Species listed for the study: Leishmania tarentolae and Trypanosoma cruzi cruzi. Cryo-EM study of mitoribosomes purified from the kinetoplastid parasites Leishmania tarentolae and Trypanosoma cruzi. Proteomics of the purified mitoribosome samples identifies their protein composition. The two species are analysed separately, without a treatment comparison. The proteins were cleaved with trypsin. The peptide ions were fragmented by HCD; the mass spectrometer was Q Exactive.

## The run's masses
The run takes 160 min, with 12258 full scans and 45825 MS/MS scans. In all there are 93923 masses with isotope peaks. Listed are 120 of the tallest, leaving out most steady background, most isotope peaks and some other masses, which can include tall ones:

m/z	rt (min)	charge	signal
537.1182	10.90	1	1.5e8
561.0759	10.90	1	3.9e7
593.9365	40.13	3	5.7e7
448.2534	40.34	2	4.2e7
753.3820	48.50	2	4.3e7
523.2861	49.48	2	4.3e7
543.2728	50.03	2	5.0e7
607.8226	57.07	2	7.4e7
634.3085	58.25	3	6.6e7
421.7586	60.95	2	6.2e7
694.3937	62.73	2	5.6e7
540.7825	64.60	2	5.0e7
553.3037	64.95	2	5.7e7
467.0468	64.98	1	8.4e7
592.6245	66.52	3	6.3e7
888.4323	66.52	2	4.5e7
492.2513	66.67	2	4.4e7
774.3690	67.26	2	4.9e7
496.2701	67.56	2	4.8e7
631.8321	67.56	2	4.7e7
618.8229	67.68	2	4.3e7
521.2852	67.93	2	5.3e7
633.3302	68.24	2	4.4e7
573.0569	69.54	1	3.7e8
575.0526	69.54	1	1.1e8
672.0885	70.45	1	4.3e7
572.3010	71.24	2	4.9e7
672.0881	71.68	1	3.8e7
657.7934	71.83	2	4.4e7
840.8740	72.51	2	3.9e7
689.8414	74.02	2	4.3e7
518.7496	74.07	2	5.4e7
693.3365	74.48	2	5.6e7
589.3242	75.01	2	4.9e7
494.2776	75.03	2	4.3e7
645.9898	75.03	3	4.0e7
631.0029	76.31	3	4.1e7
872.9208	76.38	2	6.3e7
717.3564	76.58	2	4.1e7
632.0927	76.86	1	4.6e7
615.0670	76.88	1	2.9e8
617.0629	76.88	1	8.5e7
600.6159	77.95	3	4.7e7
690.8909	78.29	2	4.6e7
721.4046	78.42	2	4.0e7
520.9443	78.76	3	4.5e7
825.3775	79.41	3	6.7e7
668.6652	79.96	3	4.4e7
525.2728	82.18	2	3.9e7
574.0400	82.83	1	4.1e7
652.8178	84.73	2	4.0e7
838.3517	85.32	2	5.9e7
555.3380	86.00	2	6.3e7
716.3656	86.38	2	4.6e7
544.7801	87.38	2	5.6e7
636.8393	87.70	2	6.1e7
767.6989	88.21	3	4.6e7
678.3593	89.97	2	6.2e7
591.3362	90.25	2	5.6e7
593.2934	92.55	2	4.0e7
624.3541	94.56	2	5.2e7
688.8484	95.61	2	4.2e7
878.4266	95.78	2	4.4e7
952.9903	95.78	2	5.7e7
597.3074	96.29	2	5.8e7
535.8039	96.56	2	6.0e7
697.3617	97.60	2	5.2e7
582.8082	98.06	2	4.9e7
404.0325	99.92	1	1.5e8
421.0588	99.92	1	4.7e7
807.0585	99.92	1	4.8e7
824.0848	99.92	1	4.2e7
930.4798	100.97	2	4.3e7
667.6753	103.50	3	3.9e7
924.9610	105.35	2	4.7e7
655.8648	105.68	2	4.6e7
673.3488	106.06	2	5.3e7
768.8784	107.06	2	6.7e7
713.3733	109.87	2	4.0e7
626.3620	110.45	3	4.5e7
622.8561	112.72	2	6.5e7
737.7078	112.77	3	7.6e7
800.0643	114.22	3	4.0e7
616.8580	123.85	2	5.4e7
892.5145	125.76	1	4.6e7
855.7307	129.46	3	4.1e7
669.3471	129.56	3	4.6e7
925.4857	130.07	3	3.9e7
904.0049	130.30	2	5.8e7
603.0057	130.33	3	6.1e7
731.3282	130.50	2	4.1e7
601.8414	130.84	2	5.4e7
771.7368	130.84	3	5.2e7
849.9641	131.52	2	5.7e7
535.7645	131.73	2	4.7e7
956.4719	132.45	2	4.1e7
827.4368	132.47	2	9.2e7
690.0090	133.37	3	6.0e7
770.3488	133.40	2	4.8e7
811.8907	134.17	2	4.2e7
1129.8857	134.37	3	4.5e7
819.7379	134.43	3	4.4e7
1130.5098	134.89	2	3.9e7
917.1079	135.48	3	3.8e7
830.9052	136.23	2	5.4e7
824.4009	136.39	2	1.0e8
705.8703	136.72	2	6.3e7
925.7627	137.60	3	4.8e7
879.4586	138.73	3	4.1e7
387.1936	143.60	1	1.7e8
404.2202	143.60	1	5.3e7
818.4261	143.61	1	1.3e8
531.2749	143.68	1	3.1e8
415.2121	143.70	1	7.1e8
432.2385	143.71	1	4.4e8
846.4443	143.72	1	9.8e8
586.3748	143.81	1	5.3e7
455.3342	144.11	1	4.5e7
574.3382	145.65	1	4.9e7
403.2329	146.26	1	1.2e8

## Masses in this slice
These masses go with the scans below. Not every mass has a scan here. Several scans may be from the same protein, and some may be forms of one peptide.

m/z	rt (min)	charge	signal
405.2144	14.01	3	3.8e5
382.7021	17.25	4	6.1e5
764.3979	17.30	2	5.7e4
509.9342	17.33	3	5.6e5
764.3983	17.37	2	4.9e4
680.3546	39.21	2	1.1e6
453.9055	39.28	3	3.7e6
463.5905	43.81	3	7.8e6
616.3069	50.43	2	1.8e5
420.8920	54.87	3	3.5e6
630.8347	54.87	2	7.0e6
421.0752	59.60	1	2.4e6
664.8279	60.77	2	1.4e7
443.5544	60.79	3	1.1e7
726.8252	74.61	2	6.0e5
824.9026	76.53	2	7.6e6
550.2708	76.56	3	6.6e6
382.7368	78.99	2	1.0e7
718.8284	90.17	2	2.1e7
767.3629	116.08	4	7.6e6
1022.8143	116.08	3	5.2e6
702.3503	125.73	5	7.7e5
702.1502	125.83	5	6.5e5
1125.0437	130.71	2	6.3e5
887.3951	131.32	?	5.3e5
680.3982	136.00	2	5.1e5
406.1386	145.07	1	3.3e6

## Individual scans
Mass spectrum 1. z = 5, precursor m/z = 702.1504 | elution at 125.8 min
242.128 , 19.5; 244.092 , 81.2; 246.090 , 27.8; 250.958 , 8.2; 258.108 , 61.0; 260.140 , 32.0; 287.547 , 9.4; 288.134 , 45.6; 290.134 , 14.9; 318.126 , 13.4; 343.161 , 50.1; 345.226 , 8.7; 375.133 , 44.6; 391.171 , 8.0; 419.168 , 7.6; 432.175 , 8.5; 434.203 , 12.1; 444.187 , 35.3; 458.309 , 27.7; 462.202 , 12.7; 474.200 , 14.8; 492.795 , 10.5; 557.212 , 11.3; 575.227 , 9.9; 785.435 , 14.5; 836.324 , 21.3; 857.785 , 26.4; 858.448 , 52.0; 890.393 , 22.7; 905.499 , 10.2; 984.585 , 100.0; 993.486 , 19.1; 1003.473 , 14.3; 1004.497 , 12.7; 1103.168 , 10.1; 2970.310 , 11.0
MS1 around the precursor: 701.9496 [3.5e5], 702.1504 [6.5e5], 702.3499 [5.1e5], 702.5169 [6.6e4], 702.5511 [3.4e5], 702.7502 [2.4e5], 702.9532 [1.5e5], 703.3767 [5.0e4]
Sequences that fit:
  SSTWMNEVPETRYDQLYGINHPDVSKIGIR selected as M+1	60%
Source protein: Pentacotripeptide-repeat region of PRORP domain-containing protein (LtaPh_2904451, A0A640KL19), if the peptide is right
Matched peaks: {"y9": 984.585, "b3-H2O": 258.108, "int. NEV": 343.161, "int. MNE": 375.133, "b4-H2O": 444.187, "y4": 458.309, "y22^3": 857.785, "b7": 836.324, "int. MNEV": 474.200, "b4": 462.202, "a4": 434.203, "y9^2": 492.795, "y16^2": 905.499, "b5-H2O": 575.227, "y3": 345.226}

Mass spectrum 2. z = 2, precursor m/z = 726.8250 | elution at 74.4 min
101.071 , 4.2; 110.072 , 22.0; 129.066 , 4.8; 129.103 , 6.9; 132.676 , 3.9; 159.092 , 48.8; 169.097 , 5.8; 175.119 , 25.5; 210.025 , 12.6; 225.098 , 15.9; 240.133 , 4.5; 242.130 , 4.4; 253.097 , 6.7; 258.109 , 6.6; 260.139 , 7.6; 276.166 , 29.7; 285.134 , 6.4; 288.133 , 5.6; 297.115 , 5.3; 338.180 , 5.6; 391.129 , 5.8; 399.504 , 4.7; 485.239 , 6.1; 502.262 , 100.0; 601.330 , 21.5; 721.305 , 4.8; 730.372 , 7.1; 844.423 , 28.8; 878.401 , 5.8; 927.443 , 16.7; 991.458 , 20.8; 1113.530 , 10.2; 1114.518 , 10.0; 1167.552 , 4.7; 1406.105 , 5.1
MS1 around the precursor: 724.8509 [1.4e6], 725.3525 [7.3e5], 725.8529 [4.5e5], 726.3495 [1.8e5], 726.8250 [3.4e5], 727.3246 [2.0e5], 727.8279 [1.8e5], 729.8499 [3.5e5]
Sequences that fit:
  SSTWM[Oxidation]NEVPETR	99%
Source protein: Pentacotripeptide-repeat region of PRORP domain-containing protein (LtaPh_2904451, A0A640KL19)
Matched peaks: {"y4": 502.262, "W immonium": 159.092, "y2": 276.166, "y7": 844.423, "y1": 175.119, "y5": 601.330, "y8": 991.458, "y9-CH4SO": 1113.530, "int. TW-CO": 260.139, "y6": 730.372, "b3-H2O": 258.109, "y4-NH3": 485.239, "int. M[Oxidation]NE": 391.129, "int. TW": 288.133}

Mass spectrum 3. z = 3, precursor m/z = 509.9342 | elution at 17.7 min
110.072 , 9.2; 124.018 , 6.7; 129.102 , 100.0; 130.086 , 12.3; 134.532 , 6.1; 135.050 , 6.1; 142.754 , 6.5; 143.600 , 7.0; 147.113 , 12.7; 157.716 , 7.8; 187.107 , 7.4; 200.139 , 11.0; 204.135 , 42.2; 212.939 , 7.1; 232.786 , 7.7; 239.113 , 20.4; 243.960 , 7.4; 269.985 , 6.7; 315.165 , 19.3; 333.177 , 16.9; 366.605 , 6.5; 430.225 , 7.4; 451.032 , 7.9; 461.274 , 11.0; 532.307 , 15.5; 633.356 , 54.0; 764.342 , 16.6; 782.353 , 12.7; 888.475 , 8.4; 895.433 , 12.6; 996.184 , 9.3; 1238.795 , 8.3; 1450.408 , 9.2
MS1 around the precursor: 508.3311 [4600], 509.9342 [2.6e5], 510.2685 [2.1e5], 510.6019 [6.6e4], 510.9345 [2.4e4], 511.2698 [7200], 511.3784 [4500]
Sequences that fit:
  THRNEGSLTAKEGK	99%
Source protein: Pentacotripeptide-repeat region of PRORP domain-containing protein (LtaPh_2904451, A0A640KL19)
Matched peaks: {"y1-H2O": 129.102, "y6": 633.356, "y2": 204.135, "b2": 239.113, "y3-H2O": 315.165, "y3": 333.177, "b7-H2O": 764.342, "y5": 532.307, "y1": 147.113, "b7": 782.353, "b8": 895.433, "y1-NH3": 130.086, "int. AK": 200.139, "y4": 461.274, "H immonium": 110.072, "y2-NH3": 187.107}

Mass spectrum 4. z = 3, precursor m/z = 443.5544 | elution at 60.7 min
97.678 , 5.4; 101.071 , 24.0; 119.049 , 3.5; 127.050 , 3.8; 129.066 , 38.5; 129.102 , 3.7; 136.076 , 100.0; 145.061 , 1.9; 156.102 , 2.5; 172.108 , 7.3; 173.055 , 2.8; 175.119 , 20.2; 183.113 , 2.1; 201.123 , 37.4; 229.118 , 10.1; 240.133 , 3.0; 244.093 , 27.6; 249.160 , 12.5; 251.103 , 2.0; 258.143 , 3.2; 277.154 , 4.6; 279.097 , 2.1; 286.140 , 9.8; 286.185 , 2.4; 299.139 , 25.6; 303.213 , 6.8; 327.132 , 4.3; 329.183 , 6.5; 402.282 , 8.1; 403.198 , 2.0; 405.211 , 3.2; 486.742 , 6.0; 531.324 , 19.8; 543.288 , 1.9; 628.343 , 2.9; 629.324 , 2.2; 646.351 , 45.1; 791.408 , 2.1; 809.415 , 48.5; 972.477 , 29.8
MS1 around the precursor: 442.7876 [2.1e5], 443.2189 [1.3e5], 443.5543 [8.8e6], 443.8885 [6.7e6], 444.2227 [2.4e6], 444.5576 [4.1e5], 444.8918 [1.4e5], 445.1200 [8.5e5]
Sequences that fit:
  AGDIYYDEVKR	99%
Source protein: Pentacotripeptide-repeat region of PRORP domain-containing protein (LtaPh_2904451, A0A640KL19)
Matched peaks: {"Y immonium": 136.076, "y6": 809.415, "y5": 646.351, "b2": 129.066, "int. DI-CO": 201.123, "y7": 972.477, "b3": 244.093, "int. YY-CO": 299.139, "a2": 101.071, "y1": 175.119, "y4": 531.324, "int. IY-CO": 249.160, "int. DI": 229.118, "int. GDI": 286.140, "y3": 402.282, "y2": 303.213, "y7^2": 486.742, "int. IY": 277.154, "int. YY": 327.132, "y6^2": 405.211, "y5-H2O": 628.343, "int. GD": 173.055, "y2-NH3": 286.185, "y5-NH3": 629.324, "y6-H2O": 791.408, "int. YD": 279.097, "int. YD-CO": 251.103, "int. GD-CO": 145.061, "y8^2": 543.288}

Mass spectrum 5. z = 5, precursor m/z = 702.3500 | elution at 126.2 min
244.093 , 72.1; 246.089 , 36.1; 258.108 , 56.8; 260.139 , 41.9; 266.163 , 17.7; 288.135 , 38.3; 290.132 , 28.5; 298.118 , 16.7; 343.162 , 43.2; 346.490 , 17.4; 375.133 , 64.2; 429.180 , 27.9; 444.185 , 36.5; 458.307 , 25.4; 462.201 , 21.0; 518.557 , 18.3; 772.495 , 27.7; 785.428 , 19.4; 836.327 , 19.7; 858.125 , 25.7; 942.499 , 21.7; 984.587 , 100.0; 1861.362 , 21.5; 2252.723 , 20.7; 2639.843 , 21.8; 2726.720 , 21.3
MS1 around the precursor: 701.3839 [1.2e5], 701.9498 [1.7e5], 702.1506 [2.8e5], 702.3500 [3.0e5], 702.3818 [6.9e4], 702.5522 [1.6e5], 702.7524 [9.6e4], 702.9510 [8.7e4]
Sequences that fit:
  SSTWMNEVPETRYDQLYGINHPDVSKIGIR selected as M+2	35%
  SSTWMNEVPETRYDQLYGIN[Deamidated]HPDVSKIGIR selected as M+1	25%
Deamidation and a 13C precursor both add about 1 Da.
Source protein: Pentacotripeptide-repeat region of PRORP domain-containing protein (LtaPh_2904451, A0A640KL19), if the peptide is right
Matched peaks for the first candidate: {"y9": 984.587, "int. MNE": 375.133, "b3-H2O": 258.108, "int. NEV": 343.162, "b4-H2O": 444.185, "y7": 772.495, "y4": 458.307, "b4": 462.201, "b7": 836.327}

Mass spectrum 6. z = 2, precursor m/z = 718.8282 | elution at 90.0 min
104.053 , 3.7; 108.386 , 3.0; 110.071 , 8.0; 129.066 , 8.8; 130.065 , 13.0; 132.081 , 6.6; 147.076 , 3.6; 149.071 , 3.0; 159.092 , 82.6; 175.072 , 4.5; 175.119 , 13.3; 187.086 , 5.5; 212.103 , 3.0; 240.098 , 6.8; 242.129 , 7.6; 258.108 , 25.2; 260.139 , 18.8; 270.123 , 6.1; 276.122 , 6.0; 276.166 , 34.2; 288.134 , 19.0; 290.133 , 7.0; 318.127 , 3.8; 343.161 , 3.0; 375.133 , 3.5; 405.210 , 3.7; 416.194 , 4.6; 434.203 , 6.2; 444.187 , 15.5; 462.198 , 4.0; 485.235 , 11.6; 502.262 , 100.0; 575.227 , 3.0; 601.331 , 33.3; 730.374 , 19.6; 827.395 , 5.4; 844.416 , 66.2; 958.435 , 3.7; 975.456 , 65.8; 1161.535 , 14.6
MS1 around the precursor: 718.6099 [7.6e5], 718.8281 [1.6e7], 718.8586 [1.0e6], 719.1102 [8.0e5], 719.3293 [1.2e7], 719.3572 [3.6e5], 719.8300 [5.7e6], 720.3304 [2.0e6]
Relative to scan 2, this peptide measures about 15.99 Da lighter. The peaks in common include that scan's y1, y2, y4, y5, y6 and y7. Moved by the same mass: scan 2's y8 to 975.456.
Sequences that fit:
  SSTWMNEVPETR	99%
Source protein: Pentacotripeptide-repeat region of PRORP domain-containing protein (LtaPh_2904451, A0A640KL19)
Matched peaks: {"y4": 502.262, "W immonium": 159.092, "y7": 844.416, "y8": 975.456, "y2": 276.166, "y5": 601.331, "b3-H2O": 258.108, "y6": 730.374, "int. TW": 288.134, "int. TW-CO": 260.139, "b4-H2O": 444.187, "y9": 1161.535, "y1": 175.119, "y4-NH3": 485.235, "int. WM-CO": 290.133, "a4": 434.203, "int. TW-H2O": 270.123, "b3": 276.122, "y7-NH3": 827.395, "b2": 175.072, "b4": 462.198, "int. WM": 318.127, "y3": 405.210, "M immonium": 104.053, "y8-NH3": 958.435, "a2": 147.076, "int. MNE": 375.133, "b5-H2O": 575.227, "int. NEV": 343.161}

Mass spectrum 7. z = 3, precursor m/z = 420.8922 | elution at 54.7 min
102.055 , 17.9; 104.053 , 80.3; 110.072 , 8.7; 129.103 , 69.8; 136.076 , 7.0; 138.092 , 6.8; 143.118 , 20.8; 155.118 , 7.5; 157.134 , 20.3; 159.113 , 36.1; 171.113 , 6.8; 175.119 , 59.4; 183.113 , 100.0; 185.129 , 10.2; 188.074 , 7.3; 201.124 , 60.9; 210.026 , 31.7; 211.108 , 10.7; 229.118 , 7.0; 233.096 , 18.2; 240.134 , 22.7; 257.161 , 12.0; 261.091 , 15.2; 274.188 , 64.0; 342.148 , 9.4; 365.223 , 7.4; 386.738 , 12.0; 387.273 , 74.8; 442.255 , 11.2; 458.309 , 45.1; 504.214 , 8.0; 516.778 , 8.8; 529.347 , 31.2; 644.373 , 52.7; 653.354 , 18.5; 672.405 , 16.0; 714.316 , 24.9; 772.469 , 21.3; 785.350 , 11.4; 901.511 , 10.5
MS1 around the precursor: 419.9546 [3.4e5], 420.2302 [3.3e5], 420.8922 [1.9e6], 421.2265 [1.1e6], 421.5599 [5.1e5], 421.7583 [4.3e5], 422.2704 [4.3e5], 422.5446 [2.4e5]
Sequences that fit:
  EVMEKDAALVR	99%
Source protein: Pentacotripeptide-repeat region of PRORP domain-containing protein (LtaPh_2904451, A0A640KL19)
Matched peaks: {"M immonium": 104.053, "y3": 387.273, "y2": 274.188, "a2": 201.124, "y1": 175.119, "y6": 644.373, "y4": 458.309, "y5": 529.347, "b6-H2O": 714.316, "y7": 772.469, "int. AL-CO": 157.134, "int. ME-CO": 233.096, "a1": 102.055, "int. ME": 261.091, "y7^2": 386.738, "y2-NH3": 257.161, "b7-H2O": 785.350, "y8-H2O^2": 442.255, "b2-H2O": 211.108, "y8": 901.511, "int. AL": 185.129, "b3-H2O": 342.148, "y9^2": 516.778, "int. MEKD": 504.214, "b2": 229.118}

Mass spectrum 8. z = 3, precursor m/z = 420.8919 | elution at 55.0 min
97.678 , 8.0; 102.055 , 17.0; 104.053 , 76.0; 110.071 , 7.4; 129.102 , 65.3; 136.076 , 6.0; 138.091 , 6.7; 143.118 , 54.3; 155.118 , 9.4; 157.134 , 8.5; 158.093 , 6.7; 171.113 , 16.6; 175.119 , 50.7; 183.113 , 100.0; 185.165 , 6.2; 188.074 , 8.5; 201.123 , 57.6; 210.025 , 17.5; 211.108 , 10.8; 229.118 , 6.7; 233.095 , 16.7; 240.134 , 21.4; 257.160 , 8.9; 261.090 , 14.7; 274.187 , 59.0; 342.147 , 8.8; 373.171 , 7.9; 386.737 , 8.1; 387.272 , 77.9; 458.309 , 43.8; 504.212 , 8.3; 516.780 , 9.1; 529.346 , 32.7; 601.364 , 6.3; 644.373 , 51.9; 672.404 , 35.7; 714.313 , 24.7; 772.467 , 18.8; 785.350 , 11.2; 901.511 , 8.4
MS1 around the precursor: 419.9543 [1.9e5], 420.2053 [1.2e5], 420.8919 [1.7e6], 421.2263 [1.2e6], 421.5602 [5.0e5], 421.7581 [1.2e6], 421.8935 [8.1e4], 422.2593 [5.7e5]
The same precursor as scan 7 and at about the same time. The peaks in common include scan 7's y3, y4, y5, y6, y7, y7^2, y8 and y9^2.
Sequences that fit:
  EVMEKDAALVR	99%
Source protein: Pentacotripeptide-repeat region of PRORP domain-containing protein (LtaPh_2904451, A0A640KL19)
Matched peaks: {"y3": 387.272, "M immonium": 104.053, "y2": 274.187, "a2": 201.123, "y6": 644.373, "y1": 175.119, "y4": 458.309, "y5": 529.346, "b6-H2O": 714.313, "y7": 772.467, "a1": 102.055, "int. ME-CO": 233.095, "int. ME": 261.090, "b7-H2O": 785.350, "b2-H2O": 211.108, "y9^2": 516.780, "y2-NH3": 257.160, "b3-H2O": 342.147, "y8": 901.511, "int. MEKD": 504.212, "y7^2": 386.737, "int. EKD": 373.171, "b2": 229.118, "y1-NH3": 158.093}

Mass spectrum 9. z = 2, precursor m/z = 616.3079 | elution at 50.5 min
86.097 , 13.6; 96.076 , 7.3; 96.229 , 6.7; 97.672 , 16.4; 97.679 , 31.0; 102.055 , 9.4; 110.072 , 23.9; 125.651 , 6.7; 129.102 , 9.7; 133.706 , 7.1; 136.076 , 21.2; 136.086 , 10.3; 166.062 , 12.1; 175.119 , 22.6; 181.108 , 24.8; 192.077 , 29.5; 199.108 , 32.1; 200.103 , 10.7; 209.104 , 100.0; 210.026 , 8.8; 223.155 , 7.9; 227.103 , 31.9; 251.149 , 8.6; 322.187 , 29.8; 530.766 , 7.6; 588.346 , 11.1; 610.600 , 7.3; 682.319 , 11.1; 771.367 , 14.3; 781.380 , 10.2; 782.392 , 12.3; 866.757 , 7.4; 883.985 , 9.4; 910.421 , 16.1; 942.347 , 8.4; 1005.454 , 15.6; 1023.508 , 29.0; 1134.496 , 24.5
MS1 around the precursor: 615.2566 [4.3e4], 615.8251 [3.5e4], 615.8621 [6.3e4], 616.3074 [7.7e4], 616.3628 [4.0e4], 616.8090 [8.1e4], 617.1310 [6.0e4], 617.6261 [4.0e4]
Sequences that fit:
  AHLEVEYTNR	99%
Source protein: Pentacotripeptide-repeat region of PRORP domain-containing protein (LtaPh_2904451, A0A640KL19)
Matched peaks: {"b2": 209.104, "b3": 322.187, "y8": 1023.508, "a2": 181.108, "H immonium": 110.072, "y1": 175.119, "Y immonium": 136.076, "y7": 910.421, "L/I immonium": 86.097, "y5": 682.319, "y6": 781.380, "E immonium": 102.055, "int. HL": 251.149, "int. HL-CO": 223.155}

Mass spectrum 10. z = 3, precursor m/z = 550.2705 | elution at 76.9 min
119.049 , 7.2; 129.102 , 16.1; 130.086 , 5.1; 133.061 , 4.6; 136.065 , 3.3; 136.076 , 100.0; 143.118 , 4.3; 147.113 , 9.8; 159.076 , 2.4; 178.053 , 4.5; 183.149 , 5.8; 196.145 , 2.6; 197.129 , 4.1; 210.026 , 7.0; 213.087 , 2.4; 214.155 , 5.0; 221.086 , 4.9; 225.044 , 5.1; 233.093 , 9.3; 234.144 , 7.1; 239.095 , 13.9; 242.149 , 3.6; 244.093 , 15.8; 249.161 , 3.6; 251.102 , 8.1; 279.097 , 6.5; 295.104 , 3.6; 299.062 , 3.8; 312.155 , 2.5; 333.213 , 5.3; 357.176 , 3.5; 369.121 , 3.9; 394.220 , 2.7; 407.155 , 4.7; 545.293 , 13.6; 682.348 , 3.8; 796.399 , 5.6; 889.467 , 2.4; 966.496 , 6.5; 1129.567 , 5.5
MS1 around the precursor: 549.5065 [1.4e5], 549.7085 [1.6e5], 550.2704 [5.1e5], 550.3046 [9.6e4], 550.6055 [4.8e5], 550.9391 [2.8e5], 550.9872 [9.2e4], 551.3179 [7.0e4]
Sequences that fit:
  YDQLYGINHPDVSK	99%
Source protein: Pentacotripeptide-repeat region of PRORP domain-containing protein (LtaPh_2904451, A0A640KL19)
Matched peaks: {"Y immonium": 136.076, "y1-H2O": 129.102, "int. DQ": 244.093, "y5": 545.293, "y1": 147.113, "a2": 251.102, "y2": 234.144, "y9": 966.496, "b2": 279.097, "y7": 796.399, "y10": 1129.567, "y3": 333.213, "y1-NH3": 130.086, "int. QL-CO": 214.155, "b3": 407.155, "y6": 682.348, "int. QL": 242.149, "int. DQL": 357.176, "int. PDV": 312.155, "int. PD": 213.087}

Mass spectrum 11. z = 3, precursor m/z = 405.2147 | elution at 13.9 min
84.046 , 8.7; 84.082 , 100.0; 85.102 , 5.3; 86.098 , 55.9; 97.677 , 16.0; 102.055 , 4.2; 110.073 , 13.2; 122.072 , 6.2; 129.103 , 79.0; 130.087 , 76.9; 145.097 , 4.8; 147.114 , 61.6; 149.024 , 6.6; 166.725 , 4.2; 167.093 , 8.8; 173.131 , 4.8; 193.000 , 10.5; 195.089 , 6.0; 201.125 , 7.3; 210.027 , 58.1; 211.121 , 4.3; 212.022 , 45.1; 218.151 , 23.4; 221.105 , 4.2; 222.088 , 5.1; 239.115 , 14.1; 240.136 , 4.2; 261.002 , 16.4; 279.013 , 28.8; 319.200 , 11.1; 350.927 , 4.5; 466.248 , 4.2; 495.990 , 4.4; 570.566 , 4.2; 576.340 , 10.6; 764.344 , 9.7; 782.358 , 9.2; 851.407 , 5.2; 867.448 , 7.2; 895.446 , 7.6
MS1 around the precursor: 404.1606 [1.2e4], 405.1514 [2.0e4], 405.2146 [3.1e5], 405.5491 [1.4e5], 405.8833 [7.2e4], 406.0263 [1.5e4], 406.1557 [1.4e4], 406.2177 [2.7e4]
Relative to scan 3, the neutral mass is about 314.16 Da lighter. The peaks in common include that scan's b2, b7, b8 and y1. Moved by the same mass: scan 3's y5 to 218.151 (y2 here), y6 to 319.200 (y3 here).
Sequences that fit:
  THRNEGSLTAK	99%
Source protein: Pentacotripeptide-repeat region of PRORP domain-containing protein (LtaPh_2904451, A0A640KL19)
Matched peaks: {"K-NH3 immonium": 84.082, "y1-H2O": 129.103, "y1-NH3": 130.087, "y1": 147.114, "L/I immonium": 86.098, "y2": 218.151, "b2": 239.115, "H immonium": 110.073, "y3": 319.200, "y6": 576.340, "b7-H2O": 764.344, "b7": 782.358, "E-H2O immonium": 84.046, "b8": 895.446, "y2-NH3": 201.125, "a8": 867.448, "a2": 211.121, "b2-H2O": 221.105, "E immonium": 102.055}

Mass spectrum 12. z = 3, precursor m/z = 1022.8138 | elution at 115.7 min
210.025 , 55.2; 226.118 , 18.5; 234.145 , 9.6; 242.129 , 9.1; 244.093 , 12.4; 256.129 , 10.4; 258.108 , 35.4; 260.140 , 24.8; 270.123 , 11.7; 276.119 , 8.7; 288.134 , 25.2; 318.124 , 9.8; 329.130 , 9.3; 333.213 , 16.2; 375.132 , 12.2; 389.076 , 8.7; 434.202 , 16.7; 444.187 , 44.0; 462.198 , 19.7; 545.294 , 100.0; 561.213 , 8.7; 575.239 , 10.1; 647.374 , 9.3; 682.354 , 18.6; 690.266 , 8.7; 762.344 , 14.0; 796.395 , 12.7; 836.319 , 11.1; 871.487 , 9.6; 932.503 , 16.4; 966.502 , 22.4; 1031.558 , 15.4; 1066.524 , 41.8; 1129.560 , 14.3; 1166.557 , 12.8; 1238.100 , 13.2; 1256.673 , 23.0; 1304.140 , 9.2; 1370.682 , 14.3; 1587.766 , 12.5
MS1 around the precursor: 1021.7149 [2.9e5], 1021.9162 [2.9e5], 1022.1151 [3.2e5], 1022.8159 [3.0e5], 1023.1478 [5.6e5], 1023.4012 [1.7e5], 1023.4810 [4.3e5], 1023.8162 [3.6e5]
Against scan 10, this peptide measures about 1417.63 Da heavier. Shared peaks include that scan's y2, y3, y5, y6, y7, y9 and y10.
Sequences that fit:
  SSTWMNEVPETRYDQLYGINHPDVSK	90%
Source protein: Pentacotripeptide-repeat region of PRORP domain-containing protein (LtaPh_2904451, A0A640KL19)
Matched peaks: {"y5": 545.294, "b4-H2O": 444.187, "y18^2": 1066.524, "b3-H2O": 258.108, "int. TW": 288.134, "int. TW-CO": 260.140, "y9": 966.502, "b4": 462.198, "y6": 682.354, "a4": 434.202, "y3": 333.213, "y10": 1129.560, "int. PETRYD": 762.344, "y7": 796.395, "int. NE": 244.093, "int. MNE": 375.132, "int. TW-H2O": 270.123, "b7": 836.319, "y2": 234.145, "b3": 276.119, "int. WMNE": 561.213}

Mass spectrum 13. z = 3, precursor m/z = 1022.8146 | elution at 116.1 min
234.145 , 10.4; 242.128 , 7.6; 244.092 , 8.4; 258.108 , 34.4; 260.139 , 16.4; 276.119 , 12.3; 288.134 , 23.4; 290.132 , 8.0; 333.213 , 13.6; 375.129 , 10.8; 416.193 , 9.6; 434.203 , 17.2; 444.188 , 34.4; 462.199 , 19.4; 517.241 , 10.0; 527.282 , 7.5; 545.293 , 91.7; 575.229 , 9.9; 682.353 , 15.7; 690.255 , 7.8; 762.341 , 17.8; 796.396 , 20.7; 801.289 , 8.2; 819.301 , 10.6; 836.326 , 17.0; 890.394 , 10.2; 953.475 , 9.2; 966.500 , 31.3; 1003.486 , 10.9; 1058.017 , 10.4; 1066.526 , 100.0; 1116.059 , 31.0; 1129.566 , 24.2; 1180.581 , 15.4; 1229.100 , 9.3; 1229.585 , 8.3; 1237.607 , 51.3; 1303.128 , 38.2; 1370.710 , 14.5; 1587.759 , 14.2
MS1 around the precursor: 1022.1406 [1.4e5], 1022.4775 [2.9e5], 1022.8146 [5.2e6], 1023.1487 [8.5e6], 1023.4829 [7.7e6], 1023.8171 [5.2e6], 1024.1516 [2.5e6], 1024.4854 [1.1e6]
Same precursor as scan 12 and at about the same time. Shared peaks include scan 12's y2, y3, y5, y6, y7, y9, y10 and y18^2.
Sequences that fit:
  SSTWMNEVPETRYDQLYGINHPDVSK	99%
Source protein: Pentacotripeptide-repeat region of PRORP domain-containing protein (LtaPh_2904451, A0A640KL19)
Matched peaks: {"y18^2": 1066.526, "y5": 545.293, "y21^2": 1237.607, "y22^2": 1303.128, "b3-H2O": 258.108, "b4-H2O": 444.188, "y9": 966.500, "y19^2": 1116.059, "y10": 1129.566, "int. TW": 288.134, "y7": 796.396, "b4": 462.199, "int. PETRYD": 762.341, "a4": 434.203, "b7": 836.326, "int. TW-CO": 260.139, "y6": 682.353, "y20^2": 1180.581, "y12": 1370.710, "y3": 333.213, "b3": 276.119, "b7-NH3": 819.301, "y18-NH3^2": 1058.017, "y2": 234.145, "b5-H2O": 575.229, "y21-NH3^2": 1229.100, "y16^2": 953.475, "int. NE": 244.092, "b6-NH3": 690.255, "y5-H2O": 527.282}

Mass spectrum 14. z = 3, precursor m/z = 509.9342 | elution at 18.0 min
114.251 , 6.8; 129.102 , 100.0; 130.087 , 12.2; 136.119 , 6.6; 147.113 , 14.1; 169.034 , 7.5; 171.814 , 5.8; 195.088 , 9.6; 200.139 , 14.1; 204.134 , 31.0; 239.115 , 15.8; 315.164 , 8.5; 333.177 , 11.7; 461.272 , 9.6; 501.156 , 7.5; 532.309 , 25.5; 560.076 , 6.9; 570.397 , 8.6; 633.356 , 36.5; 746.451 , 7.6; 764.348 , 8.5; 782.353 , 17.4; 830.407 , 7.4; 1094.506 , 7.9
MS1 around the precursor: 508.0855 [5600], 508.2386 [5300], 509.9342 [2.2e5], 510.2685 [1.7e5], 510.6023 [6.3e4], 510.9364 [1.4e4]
The same precursor as scan 3 and at about the same time. The peaks in common include scan 3's b2, b7, y1, y2, y3, y4, y5 and y6.
Sequences that fit:
  THRNEGSLTAKEGK	99%
Source protein: Pentacotripeptide-repeat region of PRORP domain-containing protein (LtaPh_2904451, A0A640KL19)
Matched peaks: {"y1-H2O": 129.102, "y6": 633.356, "y2": 204.134, "y5": 532.309, "b7": 782.353, "b2": 239.115, "y1": 147.113, "int. AK": 200.139, "y1-NH3": 130.087, "y3": 333.177, "y4": 461.272, "y3-H2O": 315.164, "b7-H2O": 764.348}

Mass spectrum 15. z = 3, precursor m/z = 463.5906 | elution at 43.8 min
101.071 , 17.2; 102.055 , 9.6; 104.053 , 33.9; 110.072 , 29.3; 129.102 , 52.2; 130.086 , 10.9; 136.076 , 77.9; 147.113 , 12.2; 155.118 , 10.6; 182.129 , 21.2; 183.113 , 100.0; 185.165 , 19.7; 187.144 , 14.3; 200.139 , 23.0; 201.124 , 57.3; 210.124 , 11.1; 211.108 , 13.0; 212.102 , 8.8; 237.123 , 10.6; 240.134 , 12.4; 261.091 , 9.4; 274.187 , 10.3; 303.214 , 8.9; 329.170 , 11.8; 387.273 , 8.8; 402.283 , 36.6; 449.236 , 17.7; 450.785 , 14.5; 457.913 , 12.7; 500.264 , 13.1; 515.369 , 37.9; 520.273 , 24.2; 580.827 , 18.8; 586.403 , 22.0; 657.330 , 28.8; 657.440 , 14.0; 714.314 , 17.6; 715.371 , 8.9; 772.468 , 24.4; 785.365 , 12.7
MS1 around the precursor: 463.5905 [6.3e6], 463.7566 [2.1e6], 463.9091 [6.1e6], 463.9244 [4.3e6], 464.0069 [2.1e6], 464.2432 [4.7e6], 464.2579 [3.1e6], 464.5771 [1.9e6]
Against scan 7, this peptide measures about 128.10 Da heavier. Moved by the same mass: that scan's y1 to 303.214 (y2 here), y2 to 402.283 (y3 here), y3 to 515.369 (y4 here), y4 to 586.403 (y5 here), y5 to 657.440 (y6 here).
Sequences that fit:
  EVMEKDAALVRK	99%
Source protein: Pentacotripeptide-repeat region of PRORP domain-containing protein (LtaPh_2904451, A0A640KL19)
Matched peaks: {"a2": 201.124, "y1-H2O": 129.102, "y4": 515.369, "y3": 402.283, "M immonium": 104.053, "y7": 772.468, "y5": 586.403, "y10^2": 580.827, "b6-H2O": 714.314, "y8^2": 450.785, "y6": 657.440, "b2-H2O": 211.108, "parent-NH3^3": 457.913, "y1": 147.113, "y1-NH3": 130.086, "a1": 102.055, "y2": 303.214}

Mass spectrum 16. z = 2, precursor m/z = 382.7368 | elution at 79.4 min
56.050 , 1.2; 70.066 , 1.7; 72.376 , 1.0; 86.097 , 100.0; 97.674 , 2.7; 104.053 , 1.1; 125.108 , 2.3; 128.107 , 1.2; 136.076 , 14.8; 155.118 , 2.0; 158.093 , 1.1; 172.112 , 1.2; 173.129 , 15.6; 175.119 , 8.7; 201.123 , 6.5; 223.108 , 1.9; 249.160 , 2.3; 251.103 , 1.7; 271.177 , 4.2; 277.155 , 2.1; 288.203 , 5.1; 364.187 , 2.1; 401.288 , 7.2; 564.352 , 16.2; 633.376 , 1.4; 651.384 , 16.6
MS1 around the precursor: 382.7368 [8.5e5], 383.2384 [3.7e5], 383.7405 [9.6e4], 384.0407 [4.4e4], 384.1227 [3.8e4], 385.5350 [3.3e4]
Sequences that fit:
  KAVFTAK	40%
Source protein: 60S ribosomal protein L18, putative (LtaPh_1304401, A0A640KCP0), if the peptide is right
Matched peaks: {"y2-NH3": 201.123}

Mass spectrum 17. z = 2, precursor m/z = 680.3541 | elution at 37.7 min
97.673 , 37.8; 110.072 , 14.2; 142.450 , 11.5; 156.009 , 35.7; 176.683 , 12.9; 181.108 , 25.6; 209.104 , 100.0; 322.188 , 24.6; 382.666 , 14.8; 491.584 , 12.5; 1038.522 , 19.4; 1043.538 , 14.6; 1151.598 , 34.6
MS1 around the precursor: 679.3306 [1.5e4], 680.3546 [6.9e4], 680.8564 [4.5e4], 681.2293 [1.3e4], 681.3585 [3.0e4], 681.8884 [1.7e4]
Compared with scan 9, the neutral mass is about 128.09 Da heavier. Shared peaks include scan 9's b2 and b3. Shifted by that mass: scan 9's y7 to 1038.522 (y8 here), y8 to 1151.598 (y9 here).
Sequences that fit:
  AHLEVEYTNRK	60%
Source protein: Pentacotripeptide-repeat region of PRORP domain-containing protein (LtaPh_2904451, A0A640KL19), if the peptide is right
Matched peaks: {"b2": 209.104, "y9": 1151.598, "a2": 181.108, "b3": 322.188, "y8": 1038.522, "H immonium": 110.072}

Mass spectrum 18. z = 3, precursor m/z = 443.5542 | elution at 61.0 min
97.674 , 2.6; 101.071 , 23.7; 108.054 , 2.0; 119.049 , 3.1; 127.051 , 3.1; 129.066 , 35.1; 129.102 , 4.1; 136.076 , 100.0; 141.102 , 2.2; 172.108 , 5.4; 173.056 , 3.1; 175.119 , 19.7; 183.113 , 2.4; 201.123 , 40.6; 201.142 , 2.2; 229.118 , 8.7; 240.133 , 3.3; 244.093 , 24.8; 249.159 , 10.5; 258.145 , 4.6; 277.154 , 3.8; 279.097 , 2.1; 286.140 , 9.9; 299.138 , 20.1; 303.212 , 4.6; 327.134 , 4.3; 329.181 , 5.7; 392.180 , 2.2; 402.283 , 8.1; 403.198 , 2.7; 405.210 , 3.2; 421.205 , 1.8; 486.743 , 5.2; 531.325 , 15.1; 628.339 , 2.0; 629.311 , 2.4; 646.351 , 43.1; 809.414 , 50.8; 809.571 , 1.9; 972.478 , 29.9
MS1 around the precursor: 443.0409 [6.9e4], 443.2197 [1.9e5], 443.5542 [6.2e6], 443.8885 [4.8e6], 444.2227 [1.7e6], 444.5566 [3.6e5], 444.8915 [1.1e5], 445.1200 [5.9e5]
The same precursor as scan 4 and at about the same time. Shared peaks include scan 4's y2, y3, y4, y5, y6, y6^2, y7 and y7^2.
Sequences that fit:
  AGDIYYDEVKR	99%
Source protein: Pentacotripeptide-repeat region of PRORP domain-containing protein (LtaPh_2904451, A0A640KL19)
Matched peaks: {"Y immonium": 136.076, "y6": 809.414, "y5": 646.351, "int. DI-CO": 201.123, "b2": 129.066, "y7": 972.478, "b3": 244.093, "a2": 101.071, "int. YY-CO": 299.138, "y1": 175.119, "y4": 531.325, "int. IY-CO": 249.159, "int. GDI": 286.140, "int. DI": 229.118, "y3": 402.283, "y7^2": 486.743, "y2": 303.212, "int. YY": 327.134, "int. IY": 277.154, "y6^2": 405.210, "int. GD": 173.056, "y10^2": 629.311, "int. DIY": 392.180, "int. YD": 279.097, "y5-H2O": 628.339}

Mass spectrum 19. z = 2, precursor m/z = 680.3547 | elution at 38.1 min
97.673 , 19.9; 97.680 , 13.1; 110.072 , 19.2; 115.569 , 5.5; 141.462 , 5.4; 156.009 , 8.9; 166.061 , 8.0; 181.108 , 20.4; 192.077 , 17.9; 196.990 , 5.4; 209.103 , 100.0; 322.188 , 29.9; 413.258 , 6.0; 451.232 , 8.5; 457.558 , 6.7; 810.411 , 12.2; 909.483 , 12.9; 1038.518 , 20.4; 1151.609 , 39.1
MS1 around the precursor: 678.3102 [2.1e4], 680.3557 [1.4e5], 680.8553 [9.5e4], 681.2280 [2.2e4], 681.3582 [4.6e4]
Compared with scan 9, this peptide measures about 128.09 Da heavier. The peaks in common include scan 9's b2 and b3. Moved by the same mass: that scan's y5 to 810.411 (y6 here), y6 to 909.483 (y7 here), y7 to 1038.518 (y8 here), y8 to 1151.609 (y9 here).
Sequences that fit:
  AHLEVEYTNRK	90%
Source protein: Pentacotripeptide-repeat region of PRORP domain-containing protein (LtaPh_2904451, A0A640KL19)
Matched peaks: {"b2": 209.103, "y9": 1151.609, "b3": 322.188, "y8": 1038.518, "a2": 181.108, "H immonium": 110.072, "y7": 909.483, "y6": 810.411, "b4": 451.232}

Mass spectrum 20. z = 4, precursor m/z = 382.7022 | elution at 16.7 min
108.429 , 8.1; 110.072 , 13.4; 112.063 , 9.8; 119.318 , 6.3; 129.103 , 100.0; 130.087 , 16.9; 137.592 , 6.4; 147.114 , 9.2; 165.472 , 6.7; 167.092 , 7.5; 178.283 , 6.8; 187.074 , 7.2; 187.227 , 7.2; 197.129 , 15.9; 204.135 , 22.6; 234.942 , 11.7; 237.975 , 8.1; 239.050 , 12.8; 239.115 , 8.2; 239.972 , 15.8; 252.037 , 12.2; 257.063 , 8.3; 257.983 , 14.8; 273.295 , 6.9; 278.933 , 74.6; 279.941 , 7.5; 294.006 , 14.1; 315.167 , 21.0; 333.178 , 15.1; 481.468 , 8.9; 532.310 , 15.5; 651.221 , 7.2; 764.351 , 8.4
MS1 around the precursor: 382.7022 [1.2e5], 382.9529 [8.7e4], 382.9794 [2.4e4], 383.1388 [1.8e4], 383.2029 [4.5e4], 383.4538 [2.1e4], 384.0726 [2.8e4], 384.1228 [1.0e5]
The same neutral mass as scan 3, at another charge. The peaks in common include that scan's b2, y1, y2, y3 and y5.
Sequences that fit:
  THRNEGSLTAKEGK	90%
Source protein: Pentacotripeptide-repeat region of PRORP domain-containing protein (LtaPh_2904451, A0A640KL19)
Matched peaks: {"y1-H2O": 129.103, "y2": 204.135, "y3-H2O": 315.167, "y1-NH3": 130.087, "y5": 532.310, "y3": 333.178, "H immonium": 110.072, "y1": 147.114, "b7-H2O": 764.351, "b2": 239.115, "y3^2": 167.092}

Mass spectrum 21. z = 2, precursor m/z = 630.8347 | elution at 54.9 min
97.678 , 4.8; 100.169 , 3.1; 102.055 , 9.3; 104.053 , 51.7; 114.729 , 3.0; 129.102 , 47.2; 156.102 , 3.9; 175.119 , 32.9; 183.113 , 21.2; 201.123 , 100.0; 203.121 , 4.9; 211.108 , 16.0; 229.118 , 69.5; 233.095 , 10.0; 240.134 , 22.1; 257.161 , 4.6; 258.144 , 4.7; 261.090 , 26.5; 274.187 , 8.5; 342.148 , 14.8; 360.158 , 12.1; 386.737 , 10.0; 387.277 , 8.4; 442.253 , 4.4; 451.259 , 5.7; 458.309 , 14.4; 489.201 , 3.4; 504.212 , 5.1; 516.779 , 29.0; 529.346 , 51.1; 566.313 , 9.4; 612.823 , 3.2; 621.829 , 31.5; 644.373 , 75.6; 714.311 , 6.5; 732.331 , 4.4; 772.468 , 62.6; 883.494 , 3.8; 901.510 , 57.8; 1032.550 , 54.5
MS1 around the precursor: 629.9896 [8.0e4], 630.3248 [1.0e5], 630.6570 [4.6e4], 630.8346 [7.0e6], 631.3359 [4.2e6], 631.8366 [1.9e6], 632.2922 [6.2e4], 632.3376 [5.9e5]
The same neutral mass as scan 7, in a different charge state and at about the same time. The peaks in common include that scan's y2, y4, y5, y6, y7, y7^2, y8 and y9^2.
Sequences that fit:
  EVMEKDAALVR	99%
Source protein: Pentacotripeptide-repeat region of PRORP domain-containing protein (LtaPh_2904451, A0A640KL19)
Matched peaks: {"a2": 201.123, "y6": 644.373, "b2": 229.118, "y7": 772.468, "y8": 901.510, "y9": 1032.550, "M immonium": 104.053, "y5": 529.346, "y1": 175.119, "parent-H2O^2": 621.829, "y9^2": 516.779, "int. ME": 261.090, "int. EK-H2O": 240.134, "b2-H2O": 211.108, "b3-H2O": 342.148, "y4": 458.309, "b3": 360.158, "y7^2": 386.737, "int. ME-CO": 233.095, "y10^2": 566.313, "a1": 102.055, "y2": 274.187, "b6-H2O": 714.311, "y8^2": 451.259, "int. MEKD": 504.212, "int. EK": 258.144, "y2-NH3": 257.161, "y8-H2O^2": 442.253, "y8-H2O": 883.494, "b4": 489.201}

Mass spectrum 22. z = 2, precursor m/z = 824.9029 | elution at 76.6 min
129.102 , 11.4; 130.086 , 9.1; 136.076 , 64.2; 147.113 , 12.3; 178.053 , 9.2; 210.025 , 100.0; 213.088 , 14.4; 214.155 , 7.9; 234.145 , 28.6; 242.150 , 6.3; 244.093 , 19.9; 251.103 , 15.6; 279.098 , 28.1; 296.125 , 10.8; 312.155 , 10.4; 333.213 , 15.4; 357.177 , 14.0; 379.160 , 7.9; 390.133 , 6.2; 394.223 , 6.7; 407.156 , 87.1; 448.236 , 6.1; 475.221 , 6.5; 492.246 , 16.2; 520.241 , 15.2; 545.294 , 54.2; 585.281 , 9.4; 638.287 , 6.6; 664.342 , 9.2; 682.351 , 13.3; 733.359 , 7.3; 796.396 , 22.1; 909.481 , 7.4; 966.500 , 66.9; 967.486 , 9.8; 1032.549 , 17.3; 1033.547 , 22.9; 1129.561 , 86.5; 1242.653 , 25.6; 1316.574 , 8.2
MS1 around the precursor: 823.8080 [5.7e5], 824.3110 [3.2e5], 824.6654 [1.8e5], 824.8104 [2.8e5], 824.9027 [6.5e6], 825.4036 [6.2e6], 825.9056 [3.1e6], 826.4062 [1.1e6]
Same neutral mass as scan 10, in a different charge state and at about the same time. The peaks in common include scan 10's y1, y2, y3, y5, y6, y7, y9 and y10.
Sequences that fit:
  YDQLYGINHPDVSK	99%
Source protein: Pentacotripeptide-repeat region of PRORP domain-containing protein (LtaPh_2904451, A0A640KL19)
Matched peaks: {"b3": 407.156, "y10": 1129.561, "y9": 966.500, "Y immonium": 136.076, "y5": 545.294, "y2": 234.145, "b2": 279.098, "y11": 1242.653, "y7": 796.396, "int. DQ": 244.093, "a4": 492.246, "a2": 251.103, "y3": 333.213, "b4": 520.241, "int. PD": 213.088, "int. DQL": 357.177, "y6": 682.351, "y1": 147.113, "y1-H2O": 129.102, "int. PDV": 312.155, "y6-H2O": 664.342, "y1-NH3": 130.086, "int. QL-CO": 214.155, "a3": 379.160, "y8": 909.481, "int. QL": 242.150, "b3-NH3": 390.133, "y4": 448.236}

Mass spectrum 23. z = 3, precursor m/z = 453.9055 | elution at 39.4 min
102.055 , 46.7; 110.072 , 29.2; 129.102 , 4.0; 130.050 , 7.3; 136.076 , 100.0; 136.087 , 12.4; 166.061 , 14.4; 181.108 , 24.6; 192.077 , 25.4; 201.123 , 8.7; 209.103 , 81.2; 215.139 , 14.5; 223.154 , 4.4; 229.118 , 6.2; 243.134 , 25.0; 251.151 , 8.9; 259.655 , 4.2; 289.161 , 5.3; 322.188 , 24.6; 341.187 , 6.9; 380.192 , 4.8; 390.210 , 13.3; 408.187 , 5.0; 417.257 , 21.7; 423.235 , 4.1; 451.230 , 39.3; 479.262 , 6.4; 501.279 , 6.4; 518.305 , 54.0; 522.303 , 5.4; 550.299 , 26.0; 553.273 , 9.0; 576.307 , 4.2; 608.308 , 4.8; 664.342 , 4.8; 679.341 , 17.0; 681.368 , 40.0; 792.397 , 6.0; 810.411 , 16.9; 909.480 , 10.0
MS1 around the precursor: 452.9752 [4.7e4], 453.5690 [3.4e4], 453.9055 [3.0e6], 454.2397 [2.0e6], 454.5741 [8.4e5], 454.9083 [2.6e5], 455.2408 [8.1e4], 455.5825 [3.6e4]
The same neutral mass as scan 19, in a different charge state. The peaks in common include scan 19's b2, b3, b4, y6 and y7.
Sequences that fit:
  AHLEVEYTNRK	99%
Source protein: Pentacotripeptide-repeat region of PRORP domain-containing protein (LtaPh_2904451, A0A640KL19)
Matched peaks: {"Y immonium": 136.076, "b2": 209.103, "y4": 518.305, "E immonium": 102.055, "y5": 681.368, "b4": 451.230, "H immonium": 110.072, "b5": 550.299, "int. LE": 243.134, "b3": 322.188, "a2": 181.108, "y3": 417.257, "b6": 679.341, "y6": 810.411, "int. LE-CO": 215.139, "y7": 909.480, "int. HL": 251.151, "int. EV-CO": 201.123, "y5^2": 341.187, "int. HLEV": 479.262, "y4-NH3": 501.279, "int. EV": 229.118, "y6-H2O": 792.397, "a5": 522.303, "y5-NH3": 664.342, "int. HLE": 380.192, "int. HL-CO": 223.154, "y4^2": 259.655, "y9^2": 576.307, "a4": 423.235, "y1-H2O": 129.102}

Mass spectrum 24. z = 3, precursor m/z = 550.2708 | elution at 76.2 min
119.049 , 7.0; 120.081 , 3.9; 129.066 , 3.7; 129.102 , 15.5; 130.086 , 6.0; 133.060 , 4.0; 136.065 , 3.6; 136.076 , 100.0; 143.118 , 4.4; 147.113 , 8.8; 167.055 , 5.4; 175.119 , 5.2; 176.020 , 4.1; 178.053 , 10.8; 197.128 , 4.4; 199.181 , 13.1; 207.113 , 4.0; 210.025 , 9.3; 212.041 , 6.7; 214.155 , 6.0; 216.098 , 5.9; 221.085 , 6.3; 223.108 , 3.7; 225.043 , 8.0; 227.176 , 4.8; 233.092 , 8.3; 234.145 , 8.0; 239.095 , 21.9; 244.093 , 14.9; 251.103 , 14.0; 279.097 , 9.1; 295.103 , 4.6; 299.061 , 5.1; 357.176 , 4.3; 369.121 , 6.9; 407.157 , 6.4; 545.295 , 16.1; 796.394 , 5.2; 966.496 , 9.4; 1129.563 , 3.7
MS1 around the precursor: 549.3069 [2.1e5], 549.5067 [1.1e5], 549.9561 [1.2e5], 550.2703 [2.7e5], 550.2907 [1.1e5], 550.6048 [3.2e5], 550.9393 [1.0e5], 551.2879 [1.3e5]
Same neutral mass as scan 22, at another charge and at about the same time. The peaks in common include that scan's b2, b3, y1, y2, y5, y7, y9 and y10.
Sequences that fit:
  YDQLYGINHPDVSK	99%
Source protein: Pentacotripeptide-repeat region of PRORP domain-containing protein (LtaPh_2904451, A0A640KL19)
Matched peaks: {"Y immonium": 136.076, "y5": 545.295, "y1-H2O": 129.102, "int. DQ": 244.093, "a2": 251.103, "y9": 966.496, "b2": 279.097, "y1": 147.113, "y2": 234.145, "b3": 407.157, "y1-NH3": 130.086, "int. DQ-CO": 216.098, "y7": 796.394, "int. DQL": 357.176, "y10": 1129.563}

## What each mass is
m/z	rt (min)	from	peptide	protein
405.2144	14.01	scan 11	THRNEGSLTAK	Pentacotripeptide-repeat region of PRORP domain-containing protein (A0A640KL19)
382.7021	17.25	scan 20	THRNEGSLTAKEGK	Pentacotripeptide-repeat region of PRORP domain-containing protein (A0A640KL19)
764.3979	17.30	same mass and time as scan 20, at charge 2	THRNEGSLTAKEGK	Pentacotripeptide-repeat region of PRORP domain-containing protein (A0A640KL19)
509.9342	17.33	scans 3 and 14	THRNEGSLTAKEGK	Pentacotripeptide-repeat region of PRORP domain-containing protein (A0A640KL19)
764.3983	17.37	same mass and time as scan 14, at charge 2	THRNEGSLTAKEGK	Pentacotripeptide-repeat region of PRORP domain-containing protein (A0A640KL19)
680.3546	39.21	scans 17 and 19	AHLEVEYTNRK	Pentacotripeptide-repeat region of PRORP domain-containing protein (A0A640KL19)
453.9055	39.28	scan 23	AHLEVEYTNRK	Pentacotripeptide-repeat region of PRORP domain-containing protein (A0A640KL19)
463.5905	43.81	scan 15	EVMEKDAALVRK	Pentacotripeptide-repeat region of PRORP domain-containing protein (A0A640KL19)
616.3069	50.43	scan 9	AHLEVEYTNR	Pentacotripeptide-repeat region of PRORP domain-containing protein (A0A640KL19)
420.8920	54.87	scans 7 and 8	EVMEKDAALVR	Pentacotripeptide-repeat region of PRORP domain-containing protein (A0A640KL19)
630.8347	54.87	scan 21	EVMEKDAALVR	Pentacotripeptide-repeat region of PRORP domain-containing protein (A0A640KL19)
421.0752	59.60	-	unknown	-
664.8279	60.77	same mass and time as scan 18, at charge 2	AGDIYYDEVKR	Pentacotripeptide-repeat region of PRORP domain-containing protein (A0A640KL19)
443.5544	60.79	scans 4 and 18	AGDIYYDEVKR	Pentacotripeptide-repeat region of PRORP domain-containing protein (A0A640KL19)
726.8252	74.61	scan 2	SSTWM[Oxidation]NEVPETR	Pentacotripeptide-repeat region of PRORP domain-containing protein (A0A640KL19)
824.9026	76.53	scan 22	YDQLYGINHPDVSK	Pentacotripeptide-repeat region of PRORP domain-containing protein (A0A640KL19)
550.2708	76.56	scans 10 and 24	YDQLYGINHPDVSK	Pentacotripeptide-repeat region of PRORP domain-containing protein (A0A640KL19)
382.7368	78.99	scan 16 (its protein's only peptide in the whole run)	KAVFTAK (only a guess)	60S ribosomal protein L18, putative (A0A640KCP0), if the peptide is right (rests on one peptide)
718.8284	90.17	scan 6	SSTWMNEVPETR	Pentacotripeptide-repeat region of PRORP domain-containing protein (A0A640KL19)
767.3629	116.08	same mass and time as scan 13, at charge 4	SSTWMNEVPETRYDQLYGINHPDVSK	Pentacotripeptide-repeat region of PRORP domain-containing protein (A0A640KL19)
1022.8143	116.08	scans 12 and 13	SSTWMNEVPETRYDQLYGINHPDVSK	Pentacotripeptide-repeat region of PRORP domain-containing protein (A0A640KL19)
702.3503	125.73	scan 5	SSTWMNEVPETRYDQLYGINHPDVSKIGIR selected as M+2 (only a guess)	Pentacotripeptide-repeat region of PRORP domain-containing protein (A0A640KL19), if the peptide is right
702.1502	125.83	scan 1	SSTWMNEVPETRYDQLYGINHPDVSKIGIR selected as M+1 (uncertain)	Pentacotripeptide-repeat region of PRORP domain-containing protein (A0A640KL19), if the peptide is right
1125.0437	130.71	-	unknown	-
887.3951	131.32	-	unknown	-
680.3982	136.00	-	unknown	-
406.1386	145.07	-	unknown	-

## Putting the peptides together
- Scans 2, 3, 4, 6, 7, 8, 9, 10, 11, 12, 13, 14, 15, 18, 19, 20, 21, 22, 23 and 24: 10 peptides of Pentacotripeptide-repeat region of PRORP domain-containing protein (LtaPh_2904451, A0A640KL19). These scans cover residues 467-477, 482-507, 512-534 and 551-564 of its 564 residues. Scans 1, 5 and 17 may belong here too.